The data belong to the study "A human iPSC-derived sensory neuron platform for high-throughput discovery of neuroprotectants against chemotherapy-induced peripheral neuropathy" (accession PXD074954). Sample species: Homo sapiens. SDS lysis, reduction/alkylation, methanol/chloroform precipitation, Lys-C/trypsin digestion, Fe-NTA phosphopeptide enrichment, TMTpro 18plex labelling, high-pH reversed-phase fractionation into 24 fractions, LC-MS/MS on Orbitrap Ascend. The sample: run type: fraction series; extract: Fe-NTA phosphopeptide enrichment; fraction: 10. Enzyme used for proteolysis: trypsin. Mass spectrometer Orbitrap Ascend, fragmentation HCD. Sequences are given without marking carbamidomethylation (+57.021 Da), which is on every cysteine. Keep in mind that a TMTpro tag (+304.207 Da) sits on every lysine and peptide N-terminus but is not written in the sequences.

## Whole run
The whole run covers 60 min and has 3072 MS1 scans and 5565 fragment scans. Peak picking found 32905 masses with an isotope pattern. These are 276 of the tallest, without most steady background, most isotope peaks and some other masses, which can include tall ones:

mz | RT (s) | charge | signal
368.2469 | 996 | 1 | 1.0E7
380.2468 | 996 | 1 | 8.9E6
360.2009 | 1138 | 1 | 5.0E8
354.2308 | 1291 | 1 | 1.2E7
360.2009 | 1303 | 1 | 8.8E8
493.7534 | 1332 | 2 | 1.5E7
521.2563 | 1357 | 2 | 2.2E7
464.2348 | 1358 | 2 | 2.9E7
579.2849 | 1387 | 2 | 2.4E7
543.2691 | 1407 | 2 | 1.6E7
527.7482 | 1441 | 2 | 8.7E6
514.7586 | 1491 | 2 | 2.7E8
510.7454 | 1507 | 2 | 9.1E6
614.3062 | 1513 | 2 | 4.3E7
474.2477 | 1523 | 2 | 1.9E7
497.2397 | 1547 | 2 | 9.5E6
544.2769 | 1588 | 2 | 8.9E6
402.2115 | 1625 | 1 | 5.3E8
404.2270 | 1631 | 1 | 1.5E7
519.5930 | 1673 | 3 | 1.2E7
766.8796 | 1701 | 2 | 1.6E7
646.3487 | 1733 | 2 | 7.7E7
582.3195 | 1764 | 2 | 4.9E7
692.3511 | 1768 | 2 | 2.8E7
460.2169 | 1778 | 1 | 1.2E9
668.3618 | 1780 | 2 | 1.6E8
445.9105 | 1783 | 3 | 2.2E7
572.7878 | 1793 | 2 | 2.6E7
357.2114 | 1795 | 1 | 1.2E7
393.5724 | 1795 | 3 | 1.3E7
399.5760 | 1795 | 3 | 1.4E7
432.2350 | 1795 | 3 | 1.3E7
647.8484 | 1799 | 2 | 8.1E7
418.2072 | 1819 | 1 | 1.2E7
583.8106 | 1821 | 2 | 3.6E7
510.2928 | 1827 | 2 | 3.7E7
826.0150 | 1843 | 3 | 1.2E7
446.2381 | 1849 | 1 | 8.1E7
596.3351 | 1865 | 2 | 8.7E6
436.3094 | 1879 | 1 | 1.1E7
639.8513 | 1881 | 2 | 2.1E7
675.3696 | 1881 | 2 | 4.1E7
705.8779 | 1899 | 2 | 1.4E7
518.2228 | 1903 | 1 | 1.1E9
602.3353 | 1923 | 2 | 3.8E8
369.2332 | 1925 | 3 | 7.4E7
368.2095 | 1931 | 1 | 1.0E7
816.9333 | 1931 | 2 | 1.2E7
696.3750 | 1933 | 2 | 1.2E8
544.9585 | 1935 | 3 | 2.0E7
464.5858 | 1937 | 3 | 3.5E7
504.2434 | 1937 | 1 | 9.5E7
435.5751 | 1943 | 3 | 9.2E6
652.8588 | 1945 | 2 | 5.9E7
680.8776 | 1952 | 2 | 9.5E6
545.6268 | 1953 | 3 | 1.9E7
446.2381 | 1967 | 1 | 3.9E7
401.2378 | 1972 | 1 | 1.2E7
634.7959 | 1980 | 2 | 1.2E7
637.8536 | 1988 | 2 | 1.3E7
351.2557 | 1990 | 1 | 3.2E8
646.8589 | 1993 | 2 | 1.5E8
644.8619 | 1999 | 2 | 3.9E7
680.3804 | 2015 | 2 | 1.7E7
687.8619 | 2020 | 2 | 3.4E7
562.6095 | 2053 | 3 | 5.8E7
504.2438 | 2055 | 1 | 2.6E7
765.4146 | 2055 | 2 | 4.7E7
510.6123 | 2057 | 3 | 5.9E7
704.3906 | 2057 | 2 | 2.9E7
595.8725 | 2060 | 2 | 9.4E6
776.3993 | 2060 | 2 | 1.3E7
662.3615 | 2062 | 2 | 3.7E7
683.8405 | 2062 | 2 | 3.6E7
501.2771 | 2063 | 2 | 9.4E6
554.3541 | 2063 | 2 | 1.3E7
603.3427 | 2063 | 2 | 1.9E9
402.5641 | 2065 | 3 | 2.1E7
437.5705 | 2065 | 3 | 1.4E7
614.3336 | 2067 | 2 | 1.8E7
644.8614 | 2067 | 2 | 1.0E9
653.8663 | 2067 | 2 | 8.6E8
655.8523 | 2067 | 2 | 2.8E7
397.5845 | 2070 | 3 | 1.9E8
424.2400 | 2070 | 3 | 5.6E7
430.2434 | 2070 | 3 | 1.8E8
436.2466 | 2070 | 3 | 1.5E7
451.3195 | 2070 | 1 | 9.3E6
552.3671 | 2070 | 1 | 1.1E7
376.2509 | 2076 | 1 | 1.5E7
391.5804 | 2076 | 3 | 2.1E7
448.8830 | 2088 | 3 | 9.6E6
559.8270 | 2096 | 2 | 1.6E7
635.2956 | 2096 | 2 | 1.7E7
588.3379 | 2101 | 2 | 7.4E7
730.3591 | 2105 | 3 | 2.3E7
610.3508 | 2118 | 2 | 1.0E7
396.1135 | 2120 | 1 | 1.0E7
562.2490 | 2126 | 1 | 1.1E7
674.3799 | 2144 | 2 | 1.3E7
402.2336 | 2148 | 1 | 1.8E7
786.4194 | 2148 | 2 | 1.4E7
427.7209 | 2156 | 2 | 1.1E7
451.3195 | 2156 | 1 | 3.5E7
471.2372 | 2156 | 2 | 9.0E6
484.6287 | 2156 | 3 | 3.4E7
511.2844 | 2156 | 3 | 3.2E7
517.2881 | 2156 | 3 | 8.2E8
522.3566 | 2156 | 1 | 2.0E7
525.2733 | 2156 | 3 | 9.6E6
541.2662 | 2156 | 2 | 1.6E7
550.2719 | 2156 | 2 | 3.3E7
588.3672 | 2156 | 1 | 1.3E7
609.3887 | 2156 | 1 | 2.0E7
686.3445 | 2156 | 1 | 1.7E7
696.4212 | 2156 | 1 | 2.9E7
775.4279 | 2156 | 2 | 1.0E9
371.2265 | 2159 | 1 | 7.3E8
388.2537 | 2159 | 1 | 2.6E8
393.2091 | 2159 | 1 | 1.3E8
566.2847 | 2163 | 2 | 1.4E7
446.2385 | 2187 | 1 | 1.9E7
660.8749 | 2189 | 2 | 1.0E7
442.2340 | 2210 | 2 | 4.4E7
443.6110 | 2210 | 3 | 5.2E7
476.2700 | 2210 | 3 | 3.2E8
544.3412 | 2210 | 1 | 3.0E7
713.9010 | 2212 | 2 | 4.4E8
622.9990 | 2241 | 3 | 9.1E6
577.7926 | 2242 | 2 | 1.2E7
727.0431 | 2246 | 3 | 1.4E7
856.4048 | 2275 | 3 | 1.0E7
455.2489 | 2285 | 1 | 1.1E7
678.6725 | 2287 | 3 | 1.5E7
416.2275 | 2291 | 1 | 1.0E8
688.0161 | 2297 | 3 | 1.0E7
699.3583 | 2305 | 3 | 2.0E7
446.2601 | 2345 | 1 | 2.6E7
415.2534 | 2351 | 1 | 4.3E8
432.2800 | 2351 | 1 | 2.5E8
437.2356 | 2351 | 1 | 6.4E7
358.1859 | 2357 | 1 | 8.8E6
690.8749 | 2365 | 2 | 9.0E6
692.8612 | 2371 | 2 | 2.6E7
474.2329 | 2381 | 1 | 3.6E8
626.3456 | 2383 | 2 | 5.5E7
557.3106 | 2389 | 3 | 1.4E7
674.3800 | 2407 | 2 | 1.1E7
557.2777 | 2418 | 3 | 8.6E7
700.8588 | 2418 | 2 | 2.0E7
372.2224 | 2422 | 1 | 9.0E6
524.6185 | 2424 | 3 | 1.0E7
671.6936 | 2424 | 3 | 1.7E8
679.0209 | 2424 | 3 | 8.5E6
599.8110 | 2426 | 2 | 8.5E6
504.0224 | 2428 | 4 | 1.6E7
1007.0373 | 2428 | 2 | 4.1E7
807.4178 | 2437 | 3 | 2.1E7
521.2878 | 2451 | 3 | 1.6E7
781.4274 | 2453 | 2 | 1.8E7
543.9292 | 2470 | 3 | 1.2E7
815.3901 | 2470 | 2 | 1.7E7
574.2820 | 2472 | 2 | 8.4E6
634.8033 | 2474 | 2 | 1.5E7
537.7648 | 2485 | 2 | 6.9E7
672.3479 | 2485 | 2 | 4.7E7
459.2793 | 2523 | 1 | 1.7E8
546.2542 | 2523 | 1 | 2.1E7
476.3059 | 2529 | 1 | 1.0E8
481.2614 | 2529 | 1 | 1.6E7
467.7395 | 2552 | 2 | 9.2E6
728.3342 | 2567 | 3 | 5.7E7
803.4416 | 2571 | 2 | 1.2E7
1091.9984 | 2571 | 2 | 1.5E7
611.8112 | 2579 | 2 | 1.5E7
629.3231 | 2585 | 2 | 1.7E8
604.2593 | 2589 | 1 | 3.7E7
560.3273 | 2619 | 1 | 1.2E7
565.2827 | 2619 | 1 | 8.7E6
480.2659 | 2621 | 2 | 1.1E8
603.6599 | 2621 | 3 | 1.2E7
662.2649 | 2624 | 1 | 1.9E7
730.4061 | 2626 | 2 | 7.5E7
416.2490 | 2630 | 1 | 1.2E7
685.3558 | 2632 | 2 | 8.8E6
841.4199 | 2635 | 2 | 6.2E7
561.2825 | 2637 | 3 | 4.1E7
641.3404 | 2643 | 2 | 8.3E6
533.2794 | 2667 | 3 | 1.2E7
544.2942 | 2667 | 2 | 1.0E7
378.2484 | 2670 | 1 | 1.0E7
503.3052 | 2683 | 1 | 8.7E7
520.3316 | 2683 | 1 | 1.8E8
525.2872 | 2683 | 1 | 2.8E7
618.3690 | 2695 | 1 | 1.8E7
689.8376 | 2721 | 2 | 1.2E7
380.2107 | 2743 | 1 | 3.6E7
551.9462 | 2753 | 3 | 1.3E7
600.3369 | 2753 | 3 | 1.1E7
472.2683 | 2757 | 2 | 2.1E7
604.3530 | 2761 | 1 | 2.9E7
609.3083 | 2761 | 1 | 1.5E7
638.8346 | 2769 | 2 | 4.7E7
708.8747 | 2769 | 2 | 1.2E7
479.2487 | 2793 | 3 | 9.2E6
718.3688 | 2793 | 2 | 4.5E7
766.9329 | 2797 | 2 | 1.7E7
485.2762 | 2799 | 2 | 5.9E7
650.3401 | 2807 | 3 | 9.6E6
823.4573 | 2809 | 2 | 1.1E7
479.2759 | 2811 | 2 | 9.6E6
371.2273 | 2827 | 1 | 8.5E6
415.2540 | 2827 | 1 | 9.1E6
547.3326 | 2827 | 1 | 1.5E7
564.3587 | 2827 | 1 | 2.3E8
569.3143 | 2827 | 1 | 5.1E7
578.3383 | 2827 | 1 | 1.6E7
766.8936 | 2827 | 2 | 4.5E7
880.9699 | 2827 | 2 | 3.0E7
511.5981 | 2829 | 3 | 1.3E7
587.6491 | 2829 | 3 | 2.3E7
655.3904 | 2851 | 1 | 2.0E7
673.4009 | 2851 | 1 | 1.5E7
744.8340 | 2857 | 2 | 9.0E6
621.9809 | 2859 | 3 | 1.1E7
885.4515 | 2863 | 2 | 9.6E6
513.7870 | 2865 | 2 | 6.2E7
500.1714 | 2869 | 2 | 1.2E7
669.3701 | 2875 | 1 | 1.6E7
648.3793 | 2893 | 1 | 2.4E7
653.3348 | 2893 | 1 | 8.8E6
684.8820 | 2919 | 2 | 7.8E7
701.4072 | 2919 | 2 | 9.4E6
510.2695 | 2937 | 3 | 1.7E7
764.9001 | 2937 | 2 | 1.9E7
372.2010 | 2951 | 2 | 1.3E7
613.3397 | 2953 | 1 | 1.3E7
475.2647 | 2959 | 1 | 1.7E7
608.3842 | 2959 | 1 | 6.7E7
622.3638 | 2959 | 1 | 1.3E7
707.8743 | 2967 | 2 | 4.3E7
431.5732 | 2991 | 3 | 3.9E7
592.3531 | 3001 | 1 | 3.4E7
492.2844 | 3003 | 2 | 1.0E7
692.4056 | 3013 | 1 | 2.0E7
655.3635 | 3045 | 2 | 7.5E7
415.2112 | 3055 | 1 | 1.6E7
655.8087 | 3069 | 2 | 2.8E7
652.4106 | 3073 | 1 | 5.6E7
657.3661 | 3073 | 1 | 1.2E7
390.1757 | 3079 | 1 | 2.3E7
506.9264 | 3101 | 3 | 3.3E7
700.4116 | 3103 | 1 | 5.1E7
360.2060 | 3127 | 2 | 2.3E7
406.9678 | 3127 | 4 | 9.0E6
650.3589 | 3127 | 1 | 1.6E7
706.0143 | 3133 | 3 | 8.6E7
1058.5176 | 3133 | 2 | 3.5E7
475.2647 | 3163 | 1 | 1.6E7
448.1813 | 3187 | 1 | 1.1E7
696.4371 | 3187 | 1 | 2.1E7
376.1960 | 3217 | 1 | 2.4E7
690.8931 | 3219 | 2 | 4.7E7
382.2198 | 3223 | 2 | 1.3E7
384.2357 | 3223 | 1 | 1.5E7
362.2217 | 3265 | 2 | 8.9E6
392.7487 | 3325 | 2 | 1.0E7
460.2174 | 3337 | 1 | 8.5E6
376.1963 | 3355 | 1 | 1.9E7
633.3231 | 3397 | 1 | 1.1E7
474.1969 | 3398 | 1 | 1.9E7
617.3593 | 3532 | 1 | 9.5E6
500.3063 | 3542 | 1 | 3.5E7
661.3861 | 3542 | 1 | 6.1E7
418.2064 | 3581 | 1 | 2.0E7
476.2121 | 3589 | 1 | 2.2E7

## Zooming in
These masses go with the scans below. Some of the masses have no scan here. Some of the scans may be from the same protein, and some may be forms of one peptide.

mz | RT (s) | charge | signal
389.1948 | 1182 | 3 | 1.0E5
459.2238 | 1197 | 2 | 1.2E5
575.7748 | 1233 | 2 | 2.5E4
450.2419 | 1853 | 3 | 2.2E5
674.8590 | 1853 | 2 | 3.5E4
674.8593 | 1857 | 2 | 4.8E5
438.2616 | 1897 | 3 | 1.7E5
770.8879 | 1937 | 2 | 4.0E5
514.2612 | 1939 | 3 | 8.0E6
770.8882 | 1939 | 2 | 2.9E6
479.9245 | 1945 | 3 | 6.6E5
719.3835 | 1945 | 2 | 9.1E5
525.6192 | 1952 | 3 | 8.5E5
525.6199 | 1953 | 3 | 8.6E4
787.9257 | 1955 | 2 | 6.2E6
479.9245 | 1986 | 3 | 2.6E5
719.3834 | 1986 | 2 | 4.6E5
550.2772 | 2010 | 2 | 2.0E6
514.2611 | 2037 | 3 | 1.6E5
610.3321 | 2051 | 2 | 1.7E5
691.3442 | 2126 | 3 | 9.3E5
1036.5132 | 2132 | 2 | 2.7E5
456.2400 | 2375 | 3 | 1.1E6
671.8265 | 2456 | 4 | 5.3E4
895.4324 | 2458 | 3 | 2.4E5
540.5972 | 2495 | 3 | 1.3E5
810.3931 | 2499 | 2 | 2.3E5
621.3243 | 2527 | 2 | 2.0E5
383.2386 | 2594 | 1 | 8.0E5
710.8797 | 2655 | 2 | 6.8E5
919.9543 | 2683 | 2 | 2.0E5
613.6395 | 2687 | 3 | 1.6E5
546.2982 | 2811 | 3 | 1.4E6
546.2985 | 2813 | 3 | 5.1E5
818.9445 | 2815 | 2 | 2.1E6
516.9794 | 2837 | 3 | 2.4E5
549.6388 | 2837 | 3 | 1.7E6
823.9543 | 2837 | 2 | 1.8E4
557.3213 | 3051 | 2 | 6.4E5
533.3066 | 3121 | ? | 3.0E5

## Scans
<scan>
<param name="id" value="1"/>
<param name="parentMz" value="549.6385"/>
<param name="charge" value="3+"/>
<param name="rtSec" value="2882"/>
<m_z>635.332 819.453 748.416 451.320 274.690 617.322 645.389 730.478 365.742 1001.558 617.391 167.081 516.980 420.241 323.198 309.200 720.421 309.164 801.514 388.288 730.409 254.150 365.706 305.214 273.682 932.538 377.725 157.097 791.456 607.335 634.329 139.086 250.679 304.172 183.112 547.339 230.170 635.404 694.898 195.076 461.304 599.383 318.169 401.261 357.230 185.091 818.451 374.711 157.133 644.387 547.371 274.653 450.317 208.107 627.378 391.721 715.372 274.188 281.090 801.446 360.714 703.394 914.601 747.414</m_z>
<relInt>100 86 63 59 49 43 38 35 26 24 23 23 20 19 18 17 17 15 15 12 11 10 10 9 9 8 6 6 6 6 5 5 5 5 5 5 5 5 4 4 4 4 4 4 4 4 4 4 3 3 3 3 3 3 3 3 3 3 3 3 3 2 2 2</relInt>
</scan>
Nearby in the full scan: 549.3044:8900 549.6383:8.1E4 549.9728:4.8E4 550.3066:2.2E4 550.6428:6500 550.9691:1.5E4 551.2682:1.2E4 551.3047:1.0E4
Matches:
- DQSLALS[Phospho]PK (confidence 99%)
Protein: Serine/threonine-protein kinase Nek4 (NEK4, P51957)
Ion assignments: 274.690: y2++, 281.090: internal LS[Phospho], 305.214: tag ion, 309.200: y3-H3PO4++, 365.742: y4-H3PO4++, 401.261: y5-H3PO4++, 420.241: b1, 451.320: y1, 516.980: parent-H3PO4+++, 607.335: a3, 617.322: b3-H2O, 617.391: y3-H3PO4, 635.332: b3, 715.372: y3, 720.421: a4, 730.409: b4-H2O, 730.478: y4-H3PO4, 748.416: b4, 791.456: a5, 801.446: b5-H2O, 801.514: y5-H3PO4, 819.453: b5, 914.601: y6-H3PO4, 932.538: b6, 1001.558: b7-H3PO4

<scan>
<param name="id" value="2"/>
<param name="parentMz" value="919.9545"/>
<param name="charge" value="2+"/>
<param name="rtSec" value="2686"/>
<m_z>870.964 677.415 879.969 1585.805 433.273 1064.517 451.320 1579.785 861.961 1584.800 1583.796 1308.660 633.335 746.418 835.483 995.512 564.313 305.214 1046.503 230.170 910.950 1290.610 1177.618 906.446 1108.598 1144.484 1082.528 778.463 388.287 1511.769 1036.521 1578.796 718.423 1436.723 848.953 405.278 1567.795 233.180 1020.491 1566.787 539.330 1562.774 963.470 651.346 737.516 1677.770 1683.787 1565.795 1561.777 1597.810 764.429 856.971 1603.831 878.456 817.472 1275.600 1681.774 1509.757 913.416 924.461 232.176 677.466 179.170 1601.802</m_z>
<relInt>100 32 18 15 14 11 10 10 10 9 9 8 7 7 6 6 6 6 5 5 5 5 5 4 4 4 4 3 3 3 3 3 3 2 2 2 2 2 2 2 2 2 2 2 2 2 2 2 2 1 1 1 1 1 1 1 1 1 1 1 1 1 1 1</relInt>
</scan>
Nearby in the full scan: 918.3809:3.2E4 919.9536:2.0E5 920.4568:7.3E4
Matches:
- QMS[Phospho]LCGTPEK (confidence 99%)
Protein: Ubiquitin carboxyl-terminal hydrolase 24 (USP24, Q9UPU5)
Ion assignments: 305.214: tag ion, 405.278: a1, 433.273: b1, 451.320: y1, 564.313: b2, 633.335: b3-H3PO4, 677.415: y3, 746.418: b4-H3PO4, 778.463: y4, 817.472: y5-H2O, 835.483: y5, 870.964: parent-H3PO4++, 906.446: b5-H3PO4, 910.950: parent-H2O++, 963.470: b6-H3PO4, 995.512: y6, 1064.517: b7-H3PO4, 1108.598: y7, 1144.484: b7-H2O, 1177.618: y8-H3PO4, 1275.600: y8, 1290.610: b9-H3PO4, 1308.660: y9-H3PO4

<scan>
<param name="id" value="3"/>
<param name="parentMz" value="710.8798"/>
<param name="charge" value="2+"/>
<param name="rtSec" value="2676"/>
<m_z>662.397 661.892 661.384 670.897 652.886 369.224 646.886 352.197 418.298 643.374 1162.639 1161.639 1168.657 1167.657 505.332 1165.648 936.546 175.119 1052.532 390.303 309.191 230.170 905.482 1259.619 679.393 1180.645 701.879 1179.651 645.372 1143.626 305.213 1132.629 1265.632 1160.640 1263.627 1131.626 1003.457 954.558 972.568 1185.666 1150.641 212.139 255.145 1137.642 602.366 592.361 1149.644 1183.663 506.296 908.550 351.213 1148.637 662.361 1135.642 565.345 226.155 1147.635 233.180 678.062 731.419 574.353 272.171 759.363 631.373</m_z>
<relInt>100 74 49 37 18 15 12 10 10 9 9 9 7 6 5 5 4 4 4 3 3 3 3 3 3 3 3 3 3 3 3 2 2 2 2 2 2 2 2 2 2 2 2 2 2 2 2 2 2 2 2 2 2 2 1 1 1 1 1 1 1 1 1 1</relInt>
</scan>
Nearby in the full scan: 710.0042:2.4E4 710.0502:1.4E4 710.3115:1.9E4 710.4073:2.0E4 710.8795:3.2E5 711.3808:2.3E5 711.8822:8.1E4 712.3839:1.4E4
Matches:
- LSSS[Phospho]PPVPPR (confidence 99%)
Protein: GRB2-associated and regulator of MAPK protein 2 (GAREM2, Q75VX8)
Ion assignments: 175.119: y1, 255.145: y2-NH3, 272.171: y2, 305.213: tag ion, 351.213: y3-H2O, 352.197: y3-NH3, 369.224: y3, 390.303: a1, 418.298: b1, 505.332: b2, 565.345: y5, 574.353: b3-H2O, 592.361: b3, 645.372: y6-NH3, 661.384: b4-H3PO4, 661.892: parent-H3PO4++, 662.397: y6, 701.879: parent-H2O++, 731.419: y7-H3PO4, 759.363: b4, 905.482: y9-H3PO4, 954.558: b7-H3PO4, 1003.457: y9, 1052.532: b7

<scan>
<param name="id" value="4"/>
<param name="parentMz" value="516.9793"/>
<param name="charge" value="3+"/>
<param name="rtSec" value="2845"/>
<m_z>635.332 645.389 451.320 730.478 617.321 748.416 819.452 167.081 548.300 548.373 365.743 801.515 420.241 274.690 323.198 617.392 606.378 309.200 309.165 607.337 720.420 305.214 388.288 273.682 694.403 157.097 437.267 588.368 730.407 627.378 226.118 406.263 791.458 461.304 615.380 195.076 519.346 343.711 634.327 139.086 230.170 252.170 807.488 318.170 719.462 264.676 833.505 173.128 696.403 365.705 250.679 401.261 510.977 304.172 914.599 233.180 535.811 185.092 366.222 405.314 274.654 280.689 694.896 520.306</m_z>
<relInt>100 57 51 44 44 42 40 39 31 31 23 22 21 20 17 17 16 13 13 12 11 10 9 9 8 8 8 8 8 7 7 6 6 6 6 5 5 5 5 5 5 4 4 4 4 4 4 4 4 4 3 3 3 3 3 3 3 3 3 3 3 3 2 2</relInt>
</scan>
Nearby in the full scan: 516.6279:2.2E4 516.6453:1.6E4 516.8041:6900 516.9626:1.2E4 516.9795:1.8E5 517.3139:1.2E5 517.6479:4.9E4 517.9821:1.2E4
Relative to scan 1, this peptide measures about 97.98 Da lighter. Recurring here: that scan's b1, b3, b4, b5, y1 and y2++. Shifted by that mass: that scan's y3 to 617.392.
Matches:
- DQSLALS[Dehydrated]PK (confidence 90%)
Protein: Serine/threonine-protein kinase Nek4 (NEK4, P51957)
Ion assignments: 139.086: internal S[Dehydrated]P-CO, 167.081: internal S[Dehydrated]P, 274.690: y2++, 305.214: tag ion, 309.200: y3++, 365.743: y4++, 401.261: y5++, 420.241: b1, 451.320: y1, 510.977: parent-H2O+++, 520.306: a2, 548.300: b2, 548.373: y2, 607.337: a3, 617.321: b3-H2O, 617.392: y3, 635.332: b3, 720.420: a4, 730.407: b4-H2O, 730.478: y4, 748.416: b4, 791.458: a5, 801.515: y5, 819.452: b5, 914.599: y6

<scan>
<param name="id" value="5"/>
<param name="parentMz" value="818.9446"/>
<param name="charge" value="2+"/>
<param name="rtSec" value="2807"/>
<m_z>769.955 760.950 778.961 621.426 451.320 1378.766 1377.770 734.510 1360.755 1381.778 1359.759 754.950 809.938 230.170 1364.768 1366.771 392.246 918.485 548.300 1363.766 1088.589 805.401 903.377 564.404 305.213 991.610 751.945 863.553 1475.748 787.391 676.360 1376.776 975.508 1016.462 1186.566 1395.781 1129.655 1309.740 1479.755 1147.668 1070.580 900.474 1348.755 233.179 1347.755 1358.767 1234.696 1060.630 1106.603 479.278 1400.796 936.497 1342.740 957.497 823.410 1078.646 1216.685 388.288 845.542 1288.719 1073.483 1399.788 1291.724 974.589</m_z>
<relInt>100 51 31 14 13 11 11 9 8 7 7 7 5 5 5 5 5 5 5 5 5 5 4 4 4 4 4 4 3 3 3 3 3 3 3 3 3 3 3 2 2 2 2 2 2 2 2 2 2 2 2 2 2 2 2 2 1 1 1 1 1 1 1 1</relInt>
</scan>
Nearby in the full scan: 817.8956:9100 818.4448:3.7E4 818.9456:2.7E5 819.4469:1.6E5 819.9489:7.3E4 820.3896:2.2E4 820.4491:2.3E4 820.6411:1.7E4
Matches:
- SSS[Phospho]QELGLK (confidence 90%)
- SS[Phospho]SQELGLK (confidence 5%)
Protein: SPARC-like protein 1 (SPARCL1, Q14515)
Ion assignments under the best match: 305.213: tag ion, 392.246: b1, 451.320: y1, 479.278: b2, 548.300: b3-H3PO4, 564.404: y2, 621.426: y3, 676.360: b4-H3PO4, 734.510: y4, 769.955: parent-H3PO4++, 805.401: b5-H3PO4, 809.938: parent-H2O++, 845.542: y5-H2O, 863.553: y5, 903.377: b5, 918.485: b6-H3PO4, 974.589: y6-NH3, 975.508: b7-H3PO4, 991.610: y6, 1016.462: b6, 1060.630: y7-H3PO4, 1073.483: b7, 1088.589: b8-H3PO4, 1147.668: y8-H3PO4, 1186.566: b8

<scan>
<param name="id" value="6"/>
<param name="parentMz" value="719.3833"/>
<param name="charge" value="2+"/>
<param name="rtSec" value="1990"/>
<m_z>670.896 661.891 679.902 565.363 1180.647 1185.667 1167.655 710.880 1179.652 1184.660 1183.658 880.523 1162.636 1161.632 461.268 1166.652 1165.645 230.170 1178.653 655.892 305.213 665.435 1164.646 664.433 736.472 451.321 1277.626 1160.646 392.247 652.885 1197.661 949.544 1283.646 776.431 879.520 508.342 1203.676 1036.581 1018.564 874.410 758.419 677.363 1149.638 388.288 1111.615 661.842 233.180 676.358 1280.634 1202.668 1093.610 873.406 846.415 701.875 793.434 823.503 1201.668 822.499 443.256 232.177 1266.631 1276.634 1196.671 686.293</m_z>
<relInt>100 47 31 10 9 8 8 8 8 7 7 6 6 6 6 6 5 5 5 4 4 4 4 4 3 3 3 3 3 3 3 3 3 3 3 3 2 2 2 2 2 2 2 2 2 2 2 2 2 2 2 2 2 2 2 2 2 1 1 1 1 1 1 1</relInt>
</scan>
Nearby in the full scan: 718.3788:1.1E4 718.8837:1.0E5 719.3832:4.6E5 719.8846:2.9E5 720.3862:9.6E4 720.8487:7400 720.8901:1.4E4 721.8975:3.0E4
Matches:
- SS[Phospho]GSAVGGK (confidence 85%)
- S[Phospho]SGSAVGGK (confidence 5%)
Protein: MAP/microtubule affinity-regulating kinase 3 (MARK3, P27448)
Ion assignments under the best match: 305.213: tag ion, 392.247: b1, 451.321: y1, 461.268: b2-H3PO4, 508.342: y2, 565.363: y3, 664.433: y4, 676.358: b5-H3PO4, 822.499: y6, 873.406: b6, 879.520: y7

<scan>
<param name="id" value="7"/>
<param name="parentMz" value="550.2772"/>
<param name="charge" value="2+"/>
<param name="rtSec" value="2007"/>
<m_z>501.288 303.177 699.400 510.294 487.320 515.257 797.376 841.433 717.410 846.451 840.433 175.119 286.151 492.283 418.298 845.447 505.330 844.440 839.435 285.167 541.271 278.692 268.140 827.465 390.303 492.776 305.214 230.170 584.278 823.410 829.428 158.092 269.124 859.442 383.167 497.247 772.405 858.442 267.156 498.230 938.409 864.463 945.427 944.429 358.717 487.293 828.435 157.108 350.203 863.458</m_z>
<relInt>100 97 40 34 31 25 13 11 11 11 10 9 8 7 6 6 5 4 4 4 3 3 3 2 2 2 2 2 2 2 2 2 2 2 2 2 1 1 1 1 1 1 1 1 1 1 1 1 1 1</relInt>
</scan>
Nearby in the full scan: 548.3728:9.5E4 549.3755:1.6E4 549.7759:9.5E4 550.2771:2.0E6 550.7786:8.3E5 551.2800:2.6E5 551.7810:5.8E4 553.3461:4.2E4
Matches:
- LS[Phospho]GEGPR (confidence 90%)
Protein: Circadian-associated transcriptional repressor (CIART, Q8N365)
Ion assignments: 157.108: y1-H2O, 158.092: y1-NH3, 175.119: y1, 305.214: tag ion, 390.303: a1, 418.298: b1, 487.320: b2-H3PO4, 497.247: y5-H2O, 498.230: y5-NH3, 501.288: parent-H3PO4++, 515.257: y5, 541.271: parent-H2O++, 584.278: y6-H3PO4, 827.465: b6-H3PO4

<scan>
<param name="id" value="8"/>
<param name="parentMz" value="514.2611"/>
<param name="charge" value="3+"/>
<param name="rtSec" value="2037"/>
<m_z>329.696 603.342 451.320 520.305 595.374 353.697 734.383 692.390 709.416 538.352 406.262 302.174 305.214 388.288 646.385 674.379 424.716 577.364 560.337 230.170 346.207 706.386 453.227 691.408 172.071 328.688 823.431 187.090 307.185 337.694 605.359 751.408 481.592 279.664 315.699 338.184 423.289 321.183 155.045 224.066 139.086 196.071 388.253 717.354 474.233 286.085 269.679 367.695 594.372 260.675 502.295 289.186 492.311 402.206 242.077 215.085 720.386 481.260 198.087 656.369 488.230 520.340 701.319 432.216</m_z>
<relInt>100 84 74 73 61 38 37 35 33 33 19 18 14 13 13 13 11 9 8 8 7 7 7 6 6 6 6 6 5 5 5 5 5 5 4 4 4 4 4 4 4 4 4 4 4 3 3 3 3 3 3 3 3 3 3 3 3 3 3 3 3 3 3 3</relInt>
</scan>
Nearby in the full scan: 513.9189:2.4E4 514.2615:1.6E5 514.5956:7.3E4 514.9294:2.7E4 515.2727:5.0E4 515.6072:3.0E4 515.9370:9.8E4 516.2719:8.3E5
Matches:
- TNT[Phospho]MNGSK (confidence 99%)
Protein: Protein enabled homolog (ENAH, Q8N8S7)
Ion assignments: 172.071: internal NG, 260.675: y2-H2O++, 269.679: y2++, 289.186: y3-H2O++, 305.214: tag ion, 346.207: y4-H2O++, 406.262: b1, 451.320: y1, 492.311: a2, 502.295: b2-H2O, 520.305: b2, 520.340: y2-H2O, 538.352: y2, 577.364: y3-H2O, 595.374: y3, 603.342: b3-H3PO4, 691.408: y4-H2O, 692.390: y4-NH3, 701.319: b3, 709.416: y4, 734.383: b4-H3PO4, 823.431: y5-NH3

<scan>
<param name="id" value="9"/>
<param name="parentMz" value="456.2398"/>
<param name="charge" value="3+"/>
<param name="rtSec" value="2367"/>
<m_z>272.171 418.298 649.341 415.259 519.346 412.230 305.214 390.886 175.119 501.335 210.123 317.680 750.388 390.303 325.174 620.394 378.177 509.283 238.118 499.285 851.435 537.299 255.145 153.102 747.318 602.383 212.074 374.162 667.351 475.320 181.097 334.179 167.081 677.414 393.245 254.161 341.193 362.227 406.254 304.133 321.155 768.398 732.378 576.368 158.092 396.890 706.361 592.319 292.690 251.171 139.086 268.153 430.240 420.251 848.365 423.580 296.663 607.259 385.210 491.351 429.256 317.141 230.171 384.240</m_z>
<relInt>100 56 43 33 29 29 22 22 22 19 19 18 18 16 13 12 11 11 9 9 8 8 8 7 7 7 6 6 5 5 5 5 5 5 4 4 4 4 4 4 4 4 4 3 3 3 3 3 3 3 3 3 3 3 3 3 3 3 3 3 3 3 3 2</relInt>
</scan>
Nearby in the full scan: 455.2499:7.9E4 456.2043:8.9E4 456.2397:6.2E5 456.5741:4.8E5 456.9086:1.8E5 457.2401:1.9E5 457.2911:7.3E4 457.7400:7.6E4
Matches:
- LENVPAPS[Phospho]R (confidence 75%)
Protein: Zinc finger protein Gfi-1 (GFI1, Q99684), if the peptide is right
Ion assignments: 158.092: y1-NH3, 175.119: y1, 255.145: y5-H3PO4++, 304.133: y5++, 305.214: tag ion, 317.141: y8+++, 341.193: y3-H3PO4, 390.303: a1, 412.230: y4-H3PO4, 418.298: b1, 423.580: parent-H3PO4+++, 509.283: y5-H3PO4, 519.346: a2, 607.259: y5, 851.435: y8-H3PO4

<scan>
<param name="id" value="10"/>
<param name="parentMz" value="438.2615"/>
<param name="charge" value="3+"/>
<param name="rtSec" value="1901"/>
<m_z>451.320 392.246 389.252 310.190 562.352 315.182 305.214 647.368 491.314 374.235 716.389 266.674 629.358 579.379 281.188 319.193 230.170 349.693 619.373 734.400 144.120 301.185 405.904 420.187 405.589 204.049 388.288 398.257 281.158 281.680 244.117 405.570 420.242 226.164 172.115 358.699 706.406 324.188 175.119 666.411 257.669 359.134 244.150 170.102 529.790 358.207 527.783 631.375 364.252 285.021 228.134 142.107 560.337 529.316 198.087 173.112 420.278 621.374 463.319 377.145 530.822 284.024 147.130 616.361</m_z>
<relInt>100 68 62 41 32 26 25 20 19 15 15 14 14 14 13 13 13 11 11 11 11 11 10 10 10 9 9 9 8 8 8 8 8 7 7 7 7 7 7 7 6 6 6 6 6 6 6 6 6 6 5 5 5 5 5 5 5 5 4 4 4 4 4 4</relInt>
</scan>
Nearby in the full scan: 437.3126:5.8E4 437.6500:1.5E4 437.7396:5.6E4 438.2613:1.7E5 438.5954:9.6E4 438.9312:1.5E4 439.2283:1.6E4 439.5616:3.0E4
Matches:
- SVS[Dehydrated]SSQK (confidence 55%)
- SVSS[Dehydrated]SQK (confidence 35%)
Protein: MAP/microtubule affinity-regulating kinase 3 (MARK3, P27448)
Ion assignments under the best match: 226.164: y1++, 281.680: y2-NH3++, 305.214: tag ion, 364.252: a1, 392.246: b1, 451.320: y1, 463.319: a2, 491.314: b2, 560.337: b3, 562.352: y2-NH3, 579.379: y2, 619.373: a4, 629.358: b4-H2O, 647.368: b4, 666.411: y3, 706.406: a5, 716.389: b5-H2O, 734.400: b5

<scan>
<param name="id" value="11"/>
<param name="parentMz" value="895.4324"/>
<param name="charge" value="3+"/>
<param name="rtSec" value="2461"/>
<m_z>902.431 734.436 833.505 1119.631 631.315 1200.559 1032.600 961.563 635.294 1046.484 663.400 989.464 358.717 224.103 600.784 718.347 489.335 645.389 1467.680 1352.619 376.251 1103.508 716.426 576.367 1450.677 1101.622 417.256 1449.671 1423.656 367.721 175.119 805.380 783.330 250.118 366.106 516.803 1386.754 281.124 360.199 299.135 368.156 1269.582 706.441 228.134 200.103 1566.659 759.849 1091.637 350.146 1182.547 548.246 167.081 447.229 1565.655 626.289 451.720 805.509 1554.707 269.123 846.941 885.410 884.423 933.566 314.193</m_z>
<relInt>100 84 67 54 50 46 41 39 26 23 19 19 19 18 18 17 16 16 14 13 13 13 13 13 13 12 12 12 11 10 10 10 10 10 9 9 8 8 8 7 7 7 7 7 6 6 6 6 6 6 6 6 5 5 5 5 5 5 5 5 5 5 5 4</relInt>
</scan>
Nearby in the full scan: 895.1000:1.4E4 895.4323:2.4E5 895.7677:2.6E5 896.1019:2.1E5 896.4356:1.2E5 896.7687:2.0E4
Matches:
- ALSSAVQASPTS[Phospho]PGGSPSSPSSGQR (confidence 98%)
Protein: Histone-lysine N-methyltransferase 2A (KMT2A, Q03164)
Ion assignments: 175.119: y1, 200.103: internal QA, 228.134: internal VQ, 299.135: internal PGGS, 360.199: y3, 366.106: internal PTS[Phospho], 376.251: b1, 447.229: y4, 451.720: y9++, 489.335: b2, 576.367: b3, 600.784: y13++, 631.315: y6, 635.294: y14-H3PO4++, 645.389: b4-H2O, 663.400: b4, 706.441: a5, 716.426: b5-H2O, 718.347: y7, 734.436: b5, 783.330: y16++, 805.380: y8, 805.509: a6, 833.505: b6, 884.423: y9-H2O, 885.410: y9-NH3, 902.431: y9, 933.566: a7, 961.563: b7, 989.464: y10, 1032.600: b8, 1046.484: y11, 1091.637: a9, 1101.622: b9-H2O, 1103.508: y12, 1119.631: b9, 1182.547: y13-H2O, 1200.559: y13, 1269.582: y14-H3PO4, 1386.754: b12-H3PO4, 1554.707: y17-H3PO4, 1565.655: y16, 1566.659: y16 13C

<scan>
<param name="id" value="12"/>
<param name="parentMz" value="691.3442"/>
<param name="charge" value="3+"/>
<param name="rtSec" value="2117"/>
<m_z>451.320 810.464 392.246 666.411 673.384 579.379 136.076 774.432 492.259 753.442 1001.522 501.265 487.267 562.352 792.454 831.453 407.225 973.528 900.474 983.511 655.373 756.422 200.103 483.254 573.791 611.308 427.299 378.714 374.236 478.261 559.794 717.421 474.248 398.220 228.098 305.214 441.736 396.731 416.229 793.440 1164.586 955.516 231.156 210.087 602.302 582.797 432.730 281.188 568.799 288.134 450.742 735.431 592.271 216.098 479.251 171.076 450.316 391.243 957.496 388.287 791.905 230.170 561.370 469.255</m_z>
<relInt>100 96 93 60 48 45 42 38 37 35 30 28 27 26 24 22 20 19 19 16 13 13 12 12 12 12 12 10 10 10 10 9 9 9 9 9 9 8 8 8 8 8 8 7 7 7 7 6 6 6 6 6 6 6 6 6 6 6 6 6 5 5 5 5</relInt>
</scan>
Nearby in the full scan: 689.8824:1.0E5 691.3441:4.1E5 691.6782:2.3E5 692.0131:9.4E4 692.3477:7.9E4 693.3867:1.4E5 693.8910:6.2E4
Matches:
- SPPSTGS[Phospho]TYGSSQK (confidence 98%)
Protein: Thyroid hormone receptor-associated protein 3 (THRAP3, Q9Y2W1)
Ion assignments: 136.076: Imm-Y, 216.098: internal SQ, 305.214: tag ion, 392.246: b1, 396.731: y5-H2O++, 451.320: y1, 478.261: y6-H2O++, 487.267: y6++, 561.370: y2-H2O, 562.352: y2-NH3, 579.379: y2, 655.373: b4-H2O, 666.411: y3, 673.384: b4, 735.431: y4-H2O, 753.442: y4, 756.422: b5-H2O, 774.432: b5, 791.905: y13-H3PO4++, 792.454: y5-H2O, 793.440: y5-NH3, 810.464: y5, 831.453: b6, 900.474: b7-H3PO4, 955.516: y6-H2O, 973.528: y6, 1001.522: b8-H3PO4, 1164.586: b9-H3PO4

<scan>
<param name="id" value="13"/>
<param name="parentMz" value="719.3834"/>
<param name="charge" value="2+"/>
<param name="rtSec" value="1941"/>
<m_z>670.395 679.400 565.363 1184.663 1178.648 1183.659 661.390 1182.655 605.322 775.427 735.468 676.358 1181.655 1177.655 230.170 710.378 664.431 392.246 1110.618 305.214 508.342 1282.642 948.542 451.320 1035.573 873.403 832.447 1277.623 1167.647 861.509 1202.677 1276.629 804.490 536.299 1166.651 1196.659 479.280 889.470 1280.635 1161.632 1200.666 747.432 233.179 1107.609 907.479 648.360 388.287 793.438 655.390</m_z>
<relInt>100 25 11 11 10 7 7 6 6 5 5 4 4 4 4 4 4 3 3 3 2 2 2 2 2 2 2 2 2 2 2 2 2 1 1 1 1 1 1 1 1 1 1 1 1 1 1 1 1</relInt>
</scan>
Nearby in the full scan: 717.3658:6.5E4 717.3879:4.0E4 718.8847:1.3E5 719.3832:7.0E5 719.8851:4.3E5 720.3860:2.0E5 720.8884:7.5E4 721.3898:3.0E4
Same precursor as scan 6. A modification may sit on another residue here, which would move the fragments between the two sites. Shared peaks include that scan's b1, b6, y1, y2, y3 and y4.
Matches:
- SSGS[Phospho]AVGGK (confidence 99%)
Protein: MAP/microtubule affinity-regulating kinase 3 (MARK3, P27448)
Ion assignments: 305.214: tag ion, 392.246: b1, 451.320: y1, 479.280: b2, 508.342: y2, 536.299: b3, 565.363: y3, 605.322: b4-H3PO4, 664.431: y4, 670.395: parent-H3PO4++, 676.358: b5-H3PO4, 710.378: parent-H2O++, 735.468: y5, 775.427: b6-H3PO4, 804.490: y6-H3PO4, 832.447: b7-H3PO4, 861.509: y7-H3PO4, 873.403: b6, 889.470: b8-H3PO4, 948.542: y8-H3PO4

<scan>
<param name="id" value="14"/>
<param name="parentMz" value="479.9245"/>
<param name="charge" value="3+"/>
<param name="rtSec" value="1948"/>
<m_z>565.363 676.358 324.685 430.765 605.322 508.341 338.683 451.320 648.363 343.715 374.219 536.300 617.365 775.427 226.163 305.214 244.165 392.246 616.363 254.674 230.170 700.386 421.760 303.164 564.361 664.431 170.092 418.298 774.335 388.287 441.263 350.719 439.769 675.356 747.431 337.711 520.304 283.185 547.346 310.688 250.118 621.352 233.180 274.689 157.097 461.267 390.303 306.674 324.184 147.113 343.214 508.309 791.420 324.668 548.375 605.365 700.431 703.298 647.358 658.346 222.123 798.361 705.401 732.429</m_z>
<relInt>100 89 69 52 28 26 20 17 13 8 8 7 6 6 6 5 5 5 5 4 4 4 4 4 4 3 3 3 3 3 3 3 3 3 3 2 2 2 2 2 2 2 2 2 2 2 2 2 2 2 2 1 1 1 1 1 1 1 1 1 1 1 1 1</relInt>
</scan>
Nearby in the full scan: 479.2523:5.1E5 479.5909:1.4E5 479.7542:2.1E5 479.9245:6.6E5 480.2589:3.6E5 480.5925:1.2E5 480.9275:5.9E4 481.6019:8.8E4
The same neutral mass as scan 6, in a different charge state. A modification may sit on another residue here, which would move the fragments between the two sites. Recurring here: scan 6's b1, y1, y2, y3 and y4.
Matches:
- SSGS[Phospho]AVGGK (confidence 95%)
Protein: MAP/microtubule affinity-regulating kinase 3 (MARK3, P27448)
Ion assignments: 157.097: internal VG, 226.163: y1++, 254.674: y2++, 283.185: y3++, 305.214: tag ion, 392.246: b1, 451.320: y1, 461.267: b2-H2O, 508.309: a3, 508.341: y2, 536.300: b3, 565.363: y3, 605.322: b4-H3PO4, 664.431: y4, 676.358: b5-H3PO4, 703.298: b4, 774.335: b5, 775.427: b6-H3PO4

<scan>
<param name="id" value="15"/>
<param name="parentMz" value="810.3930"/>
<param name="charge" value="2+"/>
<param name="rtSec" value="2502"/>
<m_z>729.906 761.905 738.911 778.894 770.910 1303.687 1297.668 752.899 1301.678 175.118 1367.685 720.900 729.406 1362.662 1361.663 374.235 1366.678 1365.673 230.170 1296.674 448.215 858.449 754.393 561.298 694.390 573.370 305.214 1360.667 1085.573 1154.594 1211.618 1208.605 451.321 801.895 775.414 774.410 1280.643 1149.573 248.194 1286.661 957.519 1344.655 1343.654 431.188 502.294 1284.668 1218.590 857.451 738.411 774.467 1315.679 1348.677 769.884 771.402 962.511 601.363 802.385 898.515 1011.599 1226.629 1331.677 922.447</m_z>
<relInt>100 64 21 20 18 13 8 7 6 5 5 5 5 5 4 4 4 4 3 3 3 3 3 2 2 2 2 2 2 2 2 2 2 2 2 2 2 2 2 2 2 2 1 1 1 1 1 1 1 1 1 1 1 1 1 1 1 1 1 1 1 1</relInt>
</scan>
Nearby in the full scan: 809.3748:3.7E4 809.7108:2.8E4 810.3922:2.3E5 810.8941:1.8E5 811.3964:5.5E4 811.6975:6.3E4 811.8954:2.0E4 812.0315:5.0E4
Matches:
- S[Phospho]QVM[Oxidation]NVIGSER (confidence 90%)
Protein: Dedicator of cytokinesis protein 1 (DOCK1, Q14185)
Ion assignments: 175.118: y1, 305.214: tag ion, 431.188: y4-NH3, 448.215: y4, 502.294: b2-H3PO4, 561.298: y5, 601.363: b3-H3PO4, 774.410: y7, 801.895: parent-NH3++, 857.451: y8-CH4SO

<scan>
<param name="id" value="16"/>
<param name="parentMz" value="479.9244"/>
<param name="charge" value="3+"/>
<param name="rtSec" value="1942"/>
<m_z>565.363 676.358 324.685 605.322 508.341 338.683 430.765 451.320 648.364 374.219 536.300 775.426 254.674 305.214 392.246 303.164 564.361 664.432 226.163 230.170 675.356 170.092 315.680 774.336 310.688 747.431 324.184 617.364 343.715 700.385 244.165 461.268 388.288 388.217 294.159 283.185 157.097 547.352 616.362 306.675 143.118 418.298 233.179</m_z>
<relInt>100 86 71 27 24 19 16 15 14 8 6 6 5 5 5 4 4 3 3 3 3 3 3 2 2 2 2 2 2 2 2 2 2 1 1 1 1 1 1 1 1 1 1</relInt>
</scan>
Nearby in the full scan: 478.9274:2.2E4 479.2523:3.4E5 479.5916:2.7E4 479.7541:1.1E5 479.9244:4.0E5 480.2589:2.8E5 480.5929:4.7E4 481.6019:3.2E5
The same precursor as scan 14 and at about the same time. Shared peaks include that scan's b5, y1, y1++, y2, y2++, y3, y3++ and y4.
Matches:
- SSGS[Phospho]AVGGK (confidence 98%)
Protein: MAP/microtubule affinity-regulating kinase 3 (MARK3, P27448)
Ion assignments: 157.097: internal VG, 226.163: y1++, 254.674: y2++, 283.185: y3++, 305.214: tag ion, 392.246: b1, 451.320: y1, 461.268: b2-H2O, 508.341: y2, 536.300: b3, 547.352: y3-H2O, 565.363: y3, 605.322: b4-H3PO4, 664.432: y4, 676.358: b5-H3PO4, 774.336: b5, 775.426: b6-H3PO4

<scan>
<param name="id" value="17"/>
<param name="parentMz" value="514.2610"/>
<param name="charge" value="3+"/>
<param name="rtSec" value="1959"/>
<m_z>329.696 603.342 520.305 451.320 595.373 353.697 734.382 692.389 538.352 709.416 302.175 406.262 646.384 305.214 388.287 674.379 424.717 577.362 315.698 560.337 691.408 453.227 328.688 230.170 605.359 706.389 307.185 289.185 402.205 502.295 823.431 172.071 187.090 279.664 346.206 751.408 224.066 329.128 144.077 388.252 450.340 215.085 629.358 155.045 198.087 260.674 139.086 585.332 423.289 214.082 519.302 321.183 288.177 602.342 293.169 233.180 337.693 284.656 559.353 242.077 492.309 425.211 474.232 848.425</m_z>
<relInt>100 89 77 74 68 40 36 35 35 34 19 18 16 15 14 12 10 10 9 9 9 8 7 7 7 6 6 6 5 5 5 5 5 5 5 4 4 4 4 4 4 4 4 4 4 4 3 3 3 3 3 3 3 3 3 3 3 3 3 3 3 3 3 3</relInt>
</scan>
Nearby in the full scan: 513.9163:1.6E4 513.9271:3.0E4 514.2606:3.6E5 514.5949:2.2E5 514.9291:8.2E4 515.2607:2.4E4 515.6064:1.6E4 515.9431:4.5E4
The same precursor as scan 8. Shared peaks include scan 8's b1, b2, y1, y2, y3 and y4.
Matches:
- TNT[Phospho]MNGSK (confidence 99%)
Protein: Protein enabled homolog (ENAH, Q8N8S7)
Ion assignments: 144.077: internal NG-CO, 172.071: internal NG, 260.674: y2-H2O++, 289.185: y3-H2O++, 305.214: tag ion, 346.206: y4-H2O++, 406.262: b1, 451.320: y1, 492.309: a2, 502.295: b2-H2O, 520.305: b2, 538.352: y2, 577.362: y3-H2O, 595.373: y3, 603.342: b3-H3PO4, 691.408: y4-H2O, 692.389: y4-NH3, 709.416: y4, 734.382: b4-H3PO4, 823.431: y5-NH3, 848.425: b5-H3PO4

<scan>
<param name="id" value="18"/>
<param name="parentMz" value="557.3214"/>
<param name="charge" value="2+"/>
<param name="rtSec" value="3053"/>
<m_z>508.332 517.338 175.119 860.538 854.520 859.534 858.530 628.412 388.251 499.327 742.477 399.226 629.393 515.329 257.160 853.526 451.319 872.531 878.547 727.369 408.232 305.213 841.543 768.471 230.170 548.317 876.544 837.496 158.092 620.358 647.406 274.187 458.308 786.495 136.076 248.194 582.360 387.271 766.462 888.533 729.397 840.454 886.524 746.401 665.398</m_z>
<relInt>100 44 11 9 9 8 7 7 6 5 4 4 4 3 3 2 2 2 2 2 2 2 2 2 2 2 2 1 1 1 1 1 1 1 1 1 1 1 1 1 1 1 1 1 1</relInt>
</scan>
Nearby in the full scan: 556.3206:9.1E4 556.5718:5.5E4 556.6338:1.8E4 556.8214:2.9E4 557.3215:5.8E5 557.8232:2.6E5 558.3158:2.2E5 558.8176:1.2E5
Matches:
- T[Phospho]LGAIVR (confidence 99%)
Protein: Peroxisomal multifunctional enzyme type 2 (HSD17B4, P51659)
Ion assignments: 158.092: y1-NH3, 175.119: y1, 257.160: y2-NH3, 274.187: y2, 305.213: tag ion, 387.271: y3, 458.308: y4, 508.332: parent-H3PO4++, 515.329: y5, 548.317: parent-H2O++, 628.412: y6, 629.393: b4-H3PO4, 727.369: b4, 742.477: b5-H3PO4, 840.454: b5, 841.543: b6-H3PO4

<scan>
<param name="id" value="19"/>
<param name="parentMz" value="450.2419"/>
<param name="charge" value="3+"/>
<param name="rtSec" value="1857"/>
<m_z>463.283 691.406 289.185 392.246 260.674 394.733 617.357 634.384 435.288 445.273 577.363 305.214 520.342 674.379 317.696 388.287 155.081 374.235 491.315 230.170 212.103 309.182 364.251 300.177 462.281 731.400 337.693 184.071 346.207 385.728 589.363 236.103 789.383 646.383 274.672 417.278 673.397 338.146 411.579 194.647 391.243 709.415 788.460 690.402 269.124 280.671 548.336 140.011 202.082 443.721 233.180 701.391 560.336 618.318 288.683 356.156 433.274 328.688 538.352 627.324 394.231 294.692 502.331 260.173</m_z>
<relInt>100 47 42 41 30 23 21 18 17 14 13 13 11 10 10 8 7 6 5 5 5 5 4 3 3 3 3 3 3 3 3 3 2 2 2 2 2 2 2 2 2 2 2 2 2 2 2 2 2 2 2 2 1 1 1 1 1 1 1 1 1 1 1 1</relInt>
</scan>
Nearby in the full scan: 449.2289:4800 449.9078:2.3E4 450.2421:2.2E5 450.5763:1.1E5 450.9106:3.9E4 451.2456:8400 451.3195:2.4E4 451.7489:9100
Matches:
- SAPGGGS[Phospho]K (confidence 99%)
Protein: Nucleophosmin (NPM1, P06748)
Ion assignments: 155.081: internal PG, 212.103: internal PGG, 260.674: y2-H3PO4++, 269.124: internal PGGG, 289.185: y3-H3PO4++, 305.214: tag ion, 317.696: y4-H3PO4++, 346.207: y5-H3PO4++, 364.251: a1, 392.246: b1, 394.733: y6-H3PO4++, 435.288: a2, 443.721: y6++, 445.273: b2-H2O, 463.283: b2, 520.342: y2-H3PO4, 560.336: b3, 577.363: y3-H3PO4, 589.363: a4, 617.357: b4, 618.318: y2, 634.384: y4-H3PO4, 646.383: a5, 674.379: b5, 691.406: y5-H3PO4, 731.400: b6, 788.460: y6-H3PO4, 789.383: y5

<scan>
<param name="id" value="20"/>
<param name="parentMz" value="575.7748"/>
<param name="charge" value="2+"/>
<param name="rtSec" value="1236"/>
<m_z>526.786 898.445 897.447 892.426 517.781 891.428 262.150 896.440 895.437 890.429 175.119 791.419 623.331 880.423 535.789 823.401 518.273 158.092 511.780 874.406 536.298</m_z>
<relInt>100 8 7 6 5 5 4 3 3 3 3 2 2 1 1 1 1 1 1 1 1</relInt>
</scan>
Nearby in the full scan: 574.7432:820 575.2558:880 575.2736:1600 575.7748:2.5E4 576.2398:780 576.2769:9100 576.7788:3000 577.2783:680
Matches:
- SGSSVS[Phospho]SR (confidence 90%)
Protein: Periphilin-1 (PPHLN1, Q8NEY8)
Ion assignments: 158.092: y1-NH3, 175.119: y1, 262.150: y2, 526.786: parent-H3PO4++, 536.298: b3, 623.331: b4, 791.419: b6-H3PO4

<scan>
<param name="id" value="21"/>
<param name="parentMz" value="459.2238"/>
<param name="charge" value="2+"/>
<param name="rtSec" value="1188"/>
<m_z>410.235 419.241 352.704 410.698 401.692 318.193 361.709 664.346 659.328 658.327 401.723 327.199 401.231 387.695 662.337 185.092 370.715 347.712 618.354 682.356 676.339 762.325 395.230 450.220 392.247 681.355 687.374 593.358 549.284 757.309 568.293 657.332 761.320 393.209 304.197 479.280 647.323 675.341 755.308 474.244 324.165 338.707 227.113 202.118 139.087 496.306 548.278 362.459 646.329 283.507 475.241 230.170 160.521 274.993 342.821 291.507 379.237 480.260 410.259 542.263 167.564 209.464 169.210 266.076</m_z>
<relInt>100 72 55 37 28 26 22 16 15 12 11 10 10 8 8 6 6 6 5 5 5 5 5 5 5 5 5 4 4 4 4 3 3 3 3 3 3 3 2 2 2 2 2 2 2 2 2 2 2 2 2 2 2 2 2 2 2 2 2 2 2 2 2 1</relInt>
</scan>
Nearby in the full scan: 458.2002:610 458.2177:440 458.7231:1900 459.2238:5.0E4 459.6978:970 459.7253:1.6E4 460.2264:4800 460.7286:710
Matches: no peptide assigned

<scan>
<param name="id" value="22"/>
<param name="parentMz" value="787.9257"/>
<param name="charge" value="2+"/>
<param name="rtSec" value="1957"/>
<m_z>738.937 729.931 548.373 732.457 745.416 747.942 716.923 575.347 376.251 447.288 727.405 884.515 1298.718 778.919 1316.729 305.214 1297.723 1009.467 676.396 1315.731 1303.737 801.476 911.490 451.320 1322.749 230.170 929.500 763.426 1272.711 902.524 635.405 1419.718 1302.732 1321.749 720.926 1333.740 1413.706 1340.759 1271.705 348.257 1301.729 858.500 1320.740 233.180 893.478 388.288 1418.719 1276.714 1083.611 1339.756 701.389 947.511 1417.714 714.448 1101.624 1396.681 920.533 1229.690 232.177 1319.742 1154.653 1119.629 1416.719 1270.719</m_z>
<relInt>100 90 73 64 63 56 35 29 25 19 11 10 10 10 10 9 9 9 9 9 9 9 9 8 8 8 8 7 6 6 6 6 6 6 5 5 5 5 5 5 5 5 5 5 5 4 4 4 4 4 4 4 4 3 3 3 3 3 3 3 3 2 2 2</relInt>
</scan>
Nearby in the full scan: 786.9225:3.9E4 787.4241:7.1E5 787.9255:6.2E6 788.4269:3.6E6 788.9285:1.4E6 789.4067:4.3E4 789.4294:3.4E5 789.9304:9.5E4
Matches:
- AAQTS[Phospho]PSPK (confidence 99%)
Protein: ATP synthase F(1) complex subunit beta, mitochondrial (ATP5F1B, P06576)
Ion assignments: 305.214: tag ion, 348.257: a1, 376.251: b1, 447.288: b2, 451.320: y1, 548.373: y2, 575.347: b3, 635.405: y3, 676.396: b4, 714.448: y4-H2O, 732.457: y4, 738.937: parent-H3PO4++, 745.416: b5-H3PO4, 778.919: parent-H2O++, 801.476: y5-H3PO4, 902.524: y6-H3PO4, 929.500: b7-H3PO4, 1009.467: b7-H2O, 1101.624: y8-H3PO4

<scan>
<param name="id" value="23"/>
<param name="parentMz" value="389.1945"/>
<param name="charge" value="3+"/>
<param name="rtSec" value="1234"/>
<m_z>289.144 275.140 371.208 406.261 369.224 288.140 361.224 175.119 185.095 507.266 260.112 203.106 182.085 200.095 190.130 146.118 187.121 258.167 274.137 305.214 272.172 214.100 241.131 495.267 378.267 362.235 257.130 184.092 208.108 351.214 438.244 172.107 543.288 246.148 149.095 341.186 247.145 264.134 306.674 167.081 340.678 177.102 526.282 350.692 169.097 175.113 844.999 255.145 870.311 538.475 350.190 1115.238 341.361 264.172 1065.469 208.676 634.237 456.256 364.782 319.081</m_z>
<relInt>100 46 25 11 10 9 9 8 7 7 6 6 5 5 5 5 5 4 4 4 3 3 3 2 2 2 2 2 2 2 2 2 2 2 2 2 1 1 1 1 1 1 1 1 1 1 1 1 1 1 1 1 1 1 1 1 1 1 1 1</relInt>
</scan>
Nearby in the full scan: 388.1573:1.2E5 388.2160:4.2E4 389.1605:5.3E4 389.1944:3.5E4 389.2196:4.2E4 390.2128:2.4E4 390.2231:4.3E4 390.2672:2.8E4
Matches:
- T[Phospho]HSSPPR (confidence 45%)
- THS[Phospho]SPPR (confidence 40%)
Protein: Hepatic and glial cell adhesion molecule (HEPACAM, Q14CZ8)
Ion assignments under the best match: 175.119: y1, 255.145: y2-NH3, 272.172: y2, 305.214: tag ion, 306.674: b3-H3PO4++, 340.678: y6++, 350.190: b4-H3PO4++, 351.214: y3-H2O, 369.224: y3, 438.244: y4-H2O, 456.256: y4, 543.288: y5

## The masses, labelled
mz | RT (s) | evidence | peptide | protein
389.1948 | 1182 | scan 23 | T[Phospho]HSSPPR (site uncertain) | HEPACAM
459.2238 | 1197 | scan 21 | no label | -
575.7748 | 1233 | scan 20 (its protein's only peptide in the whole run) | SGSSVS[Phospho]SR | PPHLN1 (rests on one peptide)
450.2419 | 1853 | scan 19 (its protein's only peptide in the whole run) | SAPGGGS[Phospho]K | NPM1 (rests on one peptide)
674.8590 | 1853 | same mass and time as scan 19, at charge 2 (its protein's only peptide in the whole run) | SAPGGGS[Phospho]K | NPM1 (rests on one peptide)
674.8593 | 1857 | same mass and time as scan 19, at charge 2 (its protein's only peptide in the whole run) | SAPGGGS[Phospho]K | NPM1 (rests on one peptide)
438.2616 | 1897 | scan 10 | SVS[Dehydrated]SSQK (site uncertain) | MARK3
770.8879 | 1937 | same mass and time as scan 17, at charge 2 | TNT[Phospho]MNGSK | ENAH
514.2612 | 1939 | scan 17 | TNT[Phospho]MNGSK | ENAH
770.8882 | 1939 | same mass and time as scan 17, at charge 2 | TNT[Phospho]MNGSK | ENAH
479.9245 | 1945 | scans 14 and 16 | SSGS[Phospho]AVGGK | MARK3
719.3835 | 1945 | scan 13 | SSGS[Phospho]AVGGK | MARK3
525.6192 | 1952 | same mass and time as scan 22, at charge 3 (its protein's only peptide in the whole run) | AAQTS[Phospho]PSPK | ATP5F1B (rests on one peptide)
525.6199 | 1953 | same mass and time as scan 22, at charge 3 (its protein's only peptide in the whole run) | AAQTS[Phospho]PSPK | ATP5F1B (rests on one peptide)
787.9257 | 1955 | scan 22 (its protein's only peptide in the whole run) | AAQTS[Phospho]PSPK | ATP5F1B (rests on one peptide)
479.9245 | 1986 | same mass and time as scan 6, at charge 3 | SS[Phospho]GSAVGGK (site uncertain) | MARK3
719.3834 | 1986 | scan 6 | SS[Phospho]GSAVGGK (site uncertain) | MARK3
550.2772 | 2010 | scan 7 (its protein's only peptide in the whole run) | LS[Phospho]GEGPR | CIART (rests on one peptide)
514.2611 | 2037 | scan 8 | TNT[Phospho]MNGSK | ENAH
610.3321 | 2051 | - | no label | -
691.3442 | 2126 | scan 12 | SPPSTGS[Phospho]TYGSSQK | THRAP3
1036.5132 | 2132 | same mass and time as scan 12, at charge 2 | SPPSTGS[Phospho]TYGSSQK | THRAP3
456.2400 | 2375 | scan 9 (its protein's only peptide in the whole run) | LENVPAPS[Phospho]R (uncertain) | GFI1, if the peptide is right (rests on one peptide)
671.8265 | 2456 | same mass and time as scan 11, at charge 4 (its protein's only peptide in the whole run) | ALSSAVQASPTS[Phospho]PGGSPSSPSSGQR | KMT2A (rests on one peptide)
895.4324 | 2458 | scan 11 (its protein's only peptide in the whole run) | ALSSAVQASPTS[Phospho]PGGSPSSPSSGQR | KMT2A (rests on one peptide)
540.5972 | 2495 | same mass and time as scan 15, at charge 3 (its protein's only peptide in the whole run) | S[Phospho]QVM[Oxidation]NVIGSER | DOCK1 (rests on one peptide)
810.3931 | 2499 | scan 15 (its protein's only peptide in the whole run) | S[Phospho]QVM[Oxidation]NVIGSER | DOCK1 (rests on one peptide)
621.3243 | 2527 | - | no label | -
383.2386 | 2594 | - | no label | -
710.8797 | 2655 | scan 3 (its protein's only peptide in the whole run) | LSSS[Phospho]PPVPPR | GAREM2 (rests on one peptide)
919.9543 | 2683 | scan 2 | QMS[Phospho]LCGTPEK | USP24
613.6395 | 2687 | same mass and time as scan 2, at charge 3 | QMS[Phospho]LCGTPEK | USP24
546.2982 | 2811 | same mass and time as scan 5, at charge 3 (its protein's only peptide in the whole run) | SSS[Phospho]QELGLK (site uncertain) | SPARCL1 (rests on one peptide)
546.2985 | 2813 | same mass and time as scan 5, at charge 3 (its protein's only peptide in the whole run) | SSS[Phospho]QELGLK (site uncertain) | SPARCL1 (rests on one peptide)
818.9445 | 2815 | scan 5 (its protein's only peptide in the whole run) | SSS[Phospho]QELGLK (site uncertain) | SPARCL1 (rests on one peptide)
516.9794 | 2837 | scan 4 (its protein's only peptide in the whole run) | DQSLALS[Dehydrated]PK | NEK4 (rests on one peptide)
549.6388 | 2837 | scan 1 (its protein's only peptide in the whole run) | DQSLALS[Phospho]PK | NEK4 (rests on one peptide)
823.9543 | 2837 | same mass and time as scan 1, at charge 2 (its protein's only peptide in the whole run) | DQSLALS[Phospho]PK | NEK4 (rests on one peptide)
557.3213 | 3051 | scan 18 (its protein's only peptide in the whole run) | T[Phospho]LGAIVR | HSD17B4 (rests on one peptide)
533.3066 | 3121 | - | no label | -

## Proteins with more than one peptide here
- Scans 6, 10, 13, 14 and 16: 2 peptides of MAP/microtubule affinity-regulating kinase 3 (MARK3, P27448). These scans cover residues 408-414 and 455-463 of its 753 residues.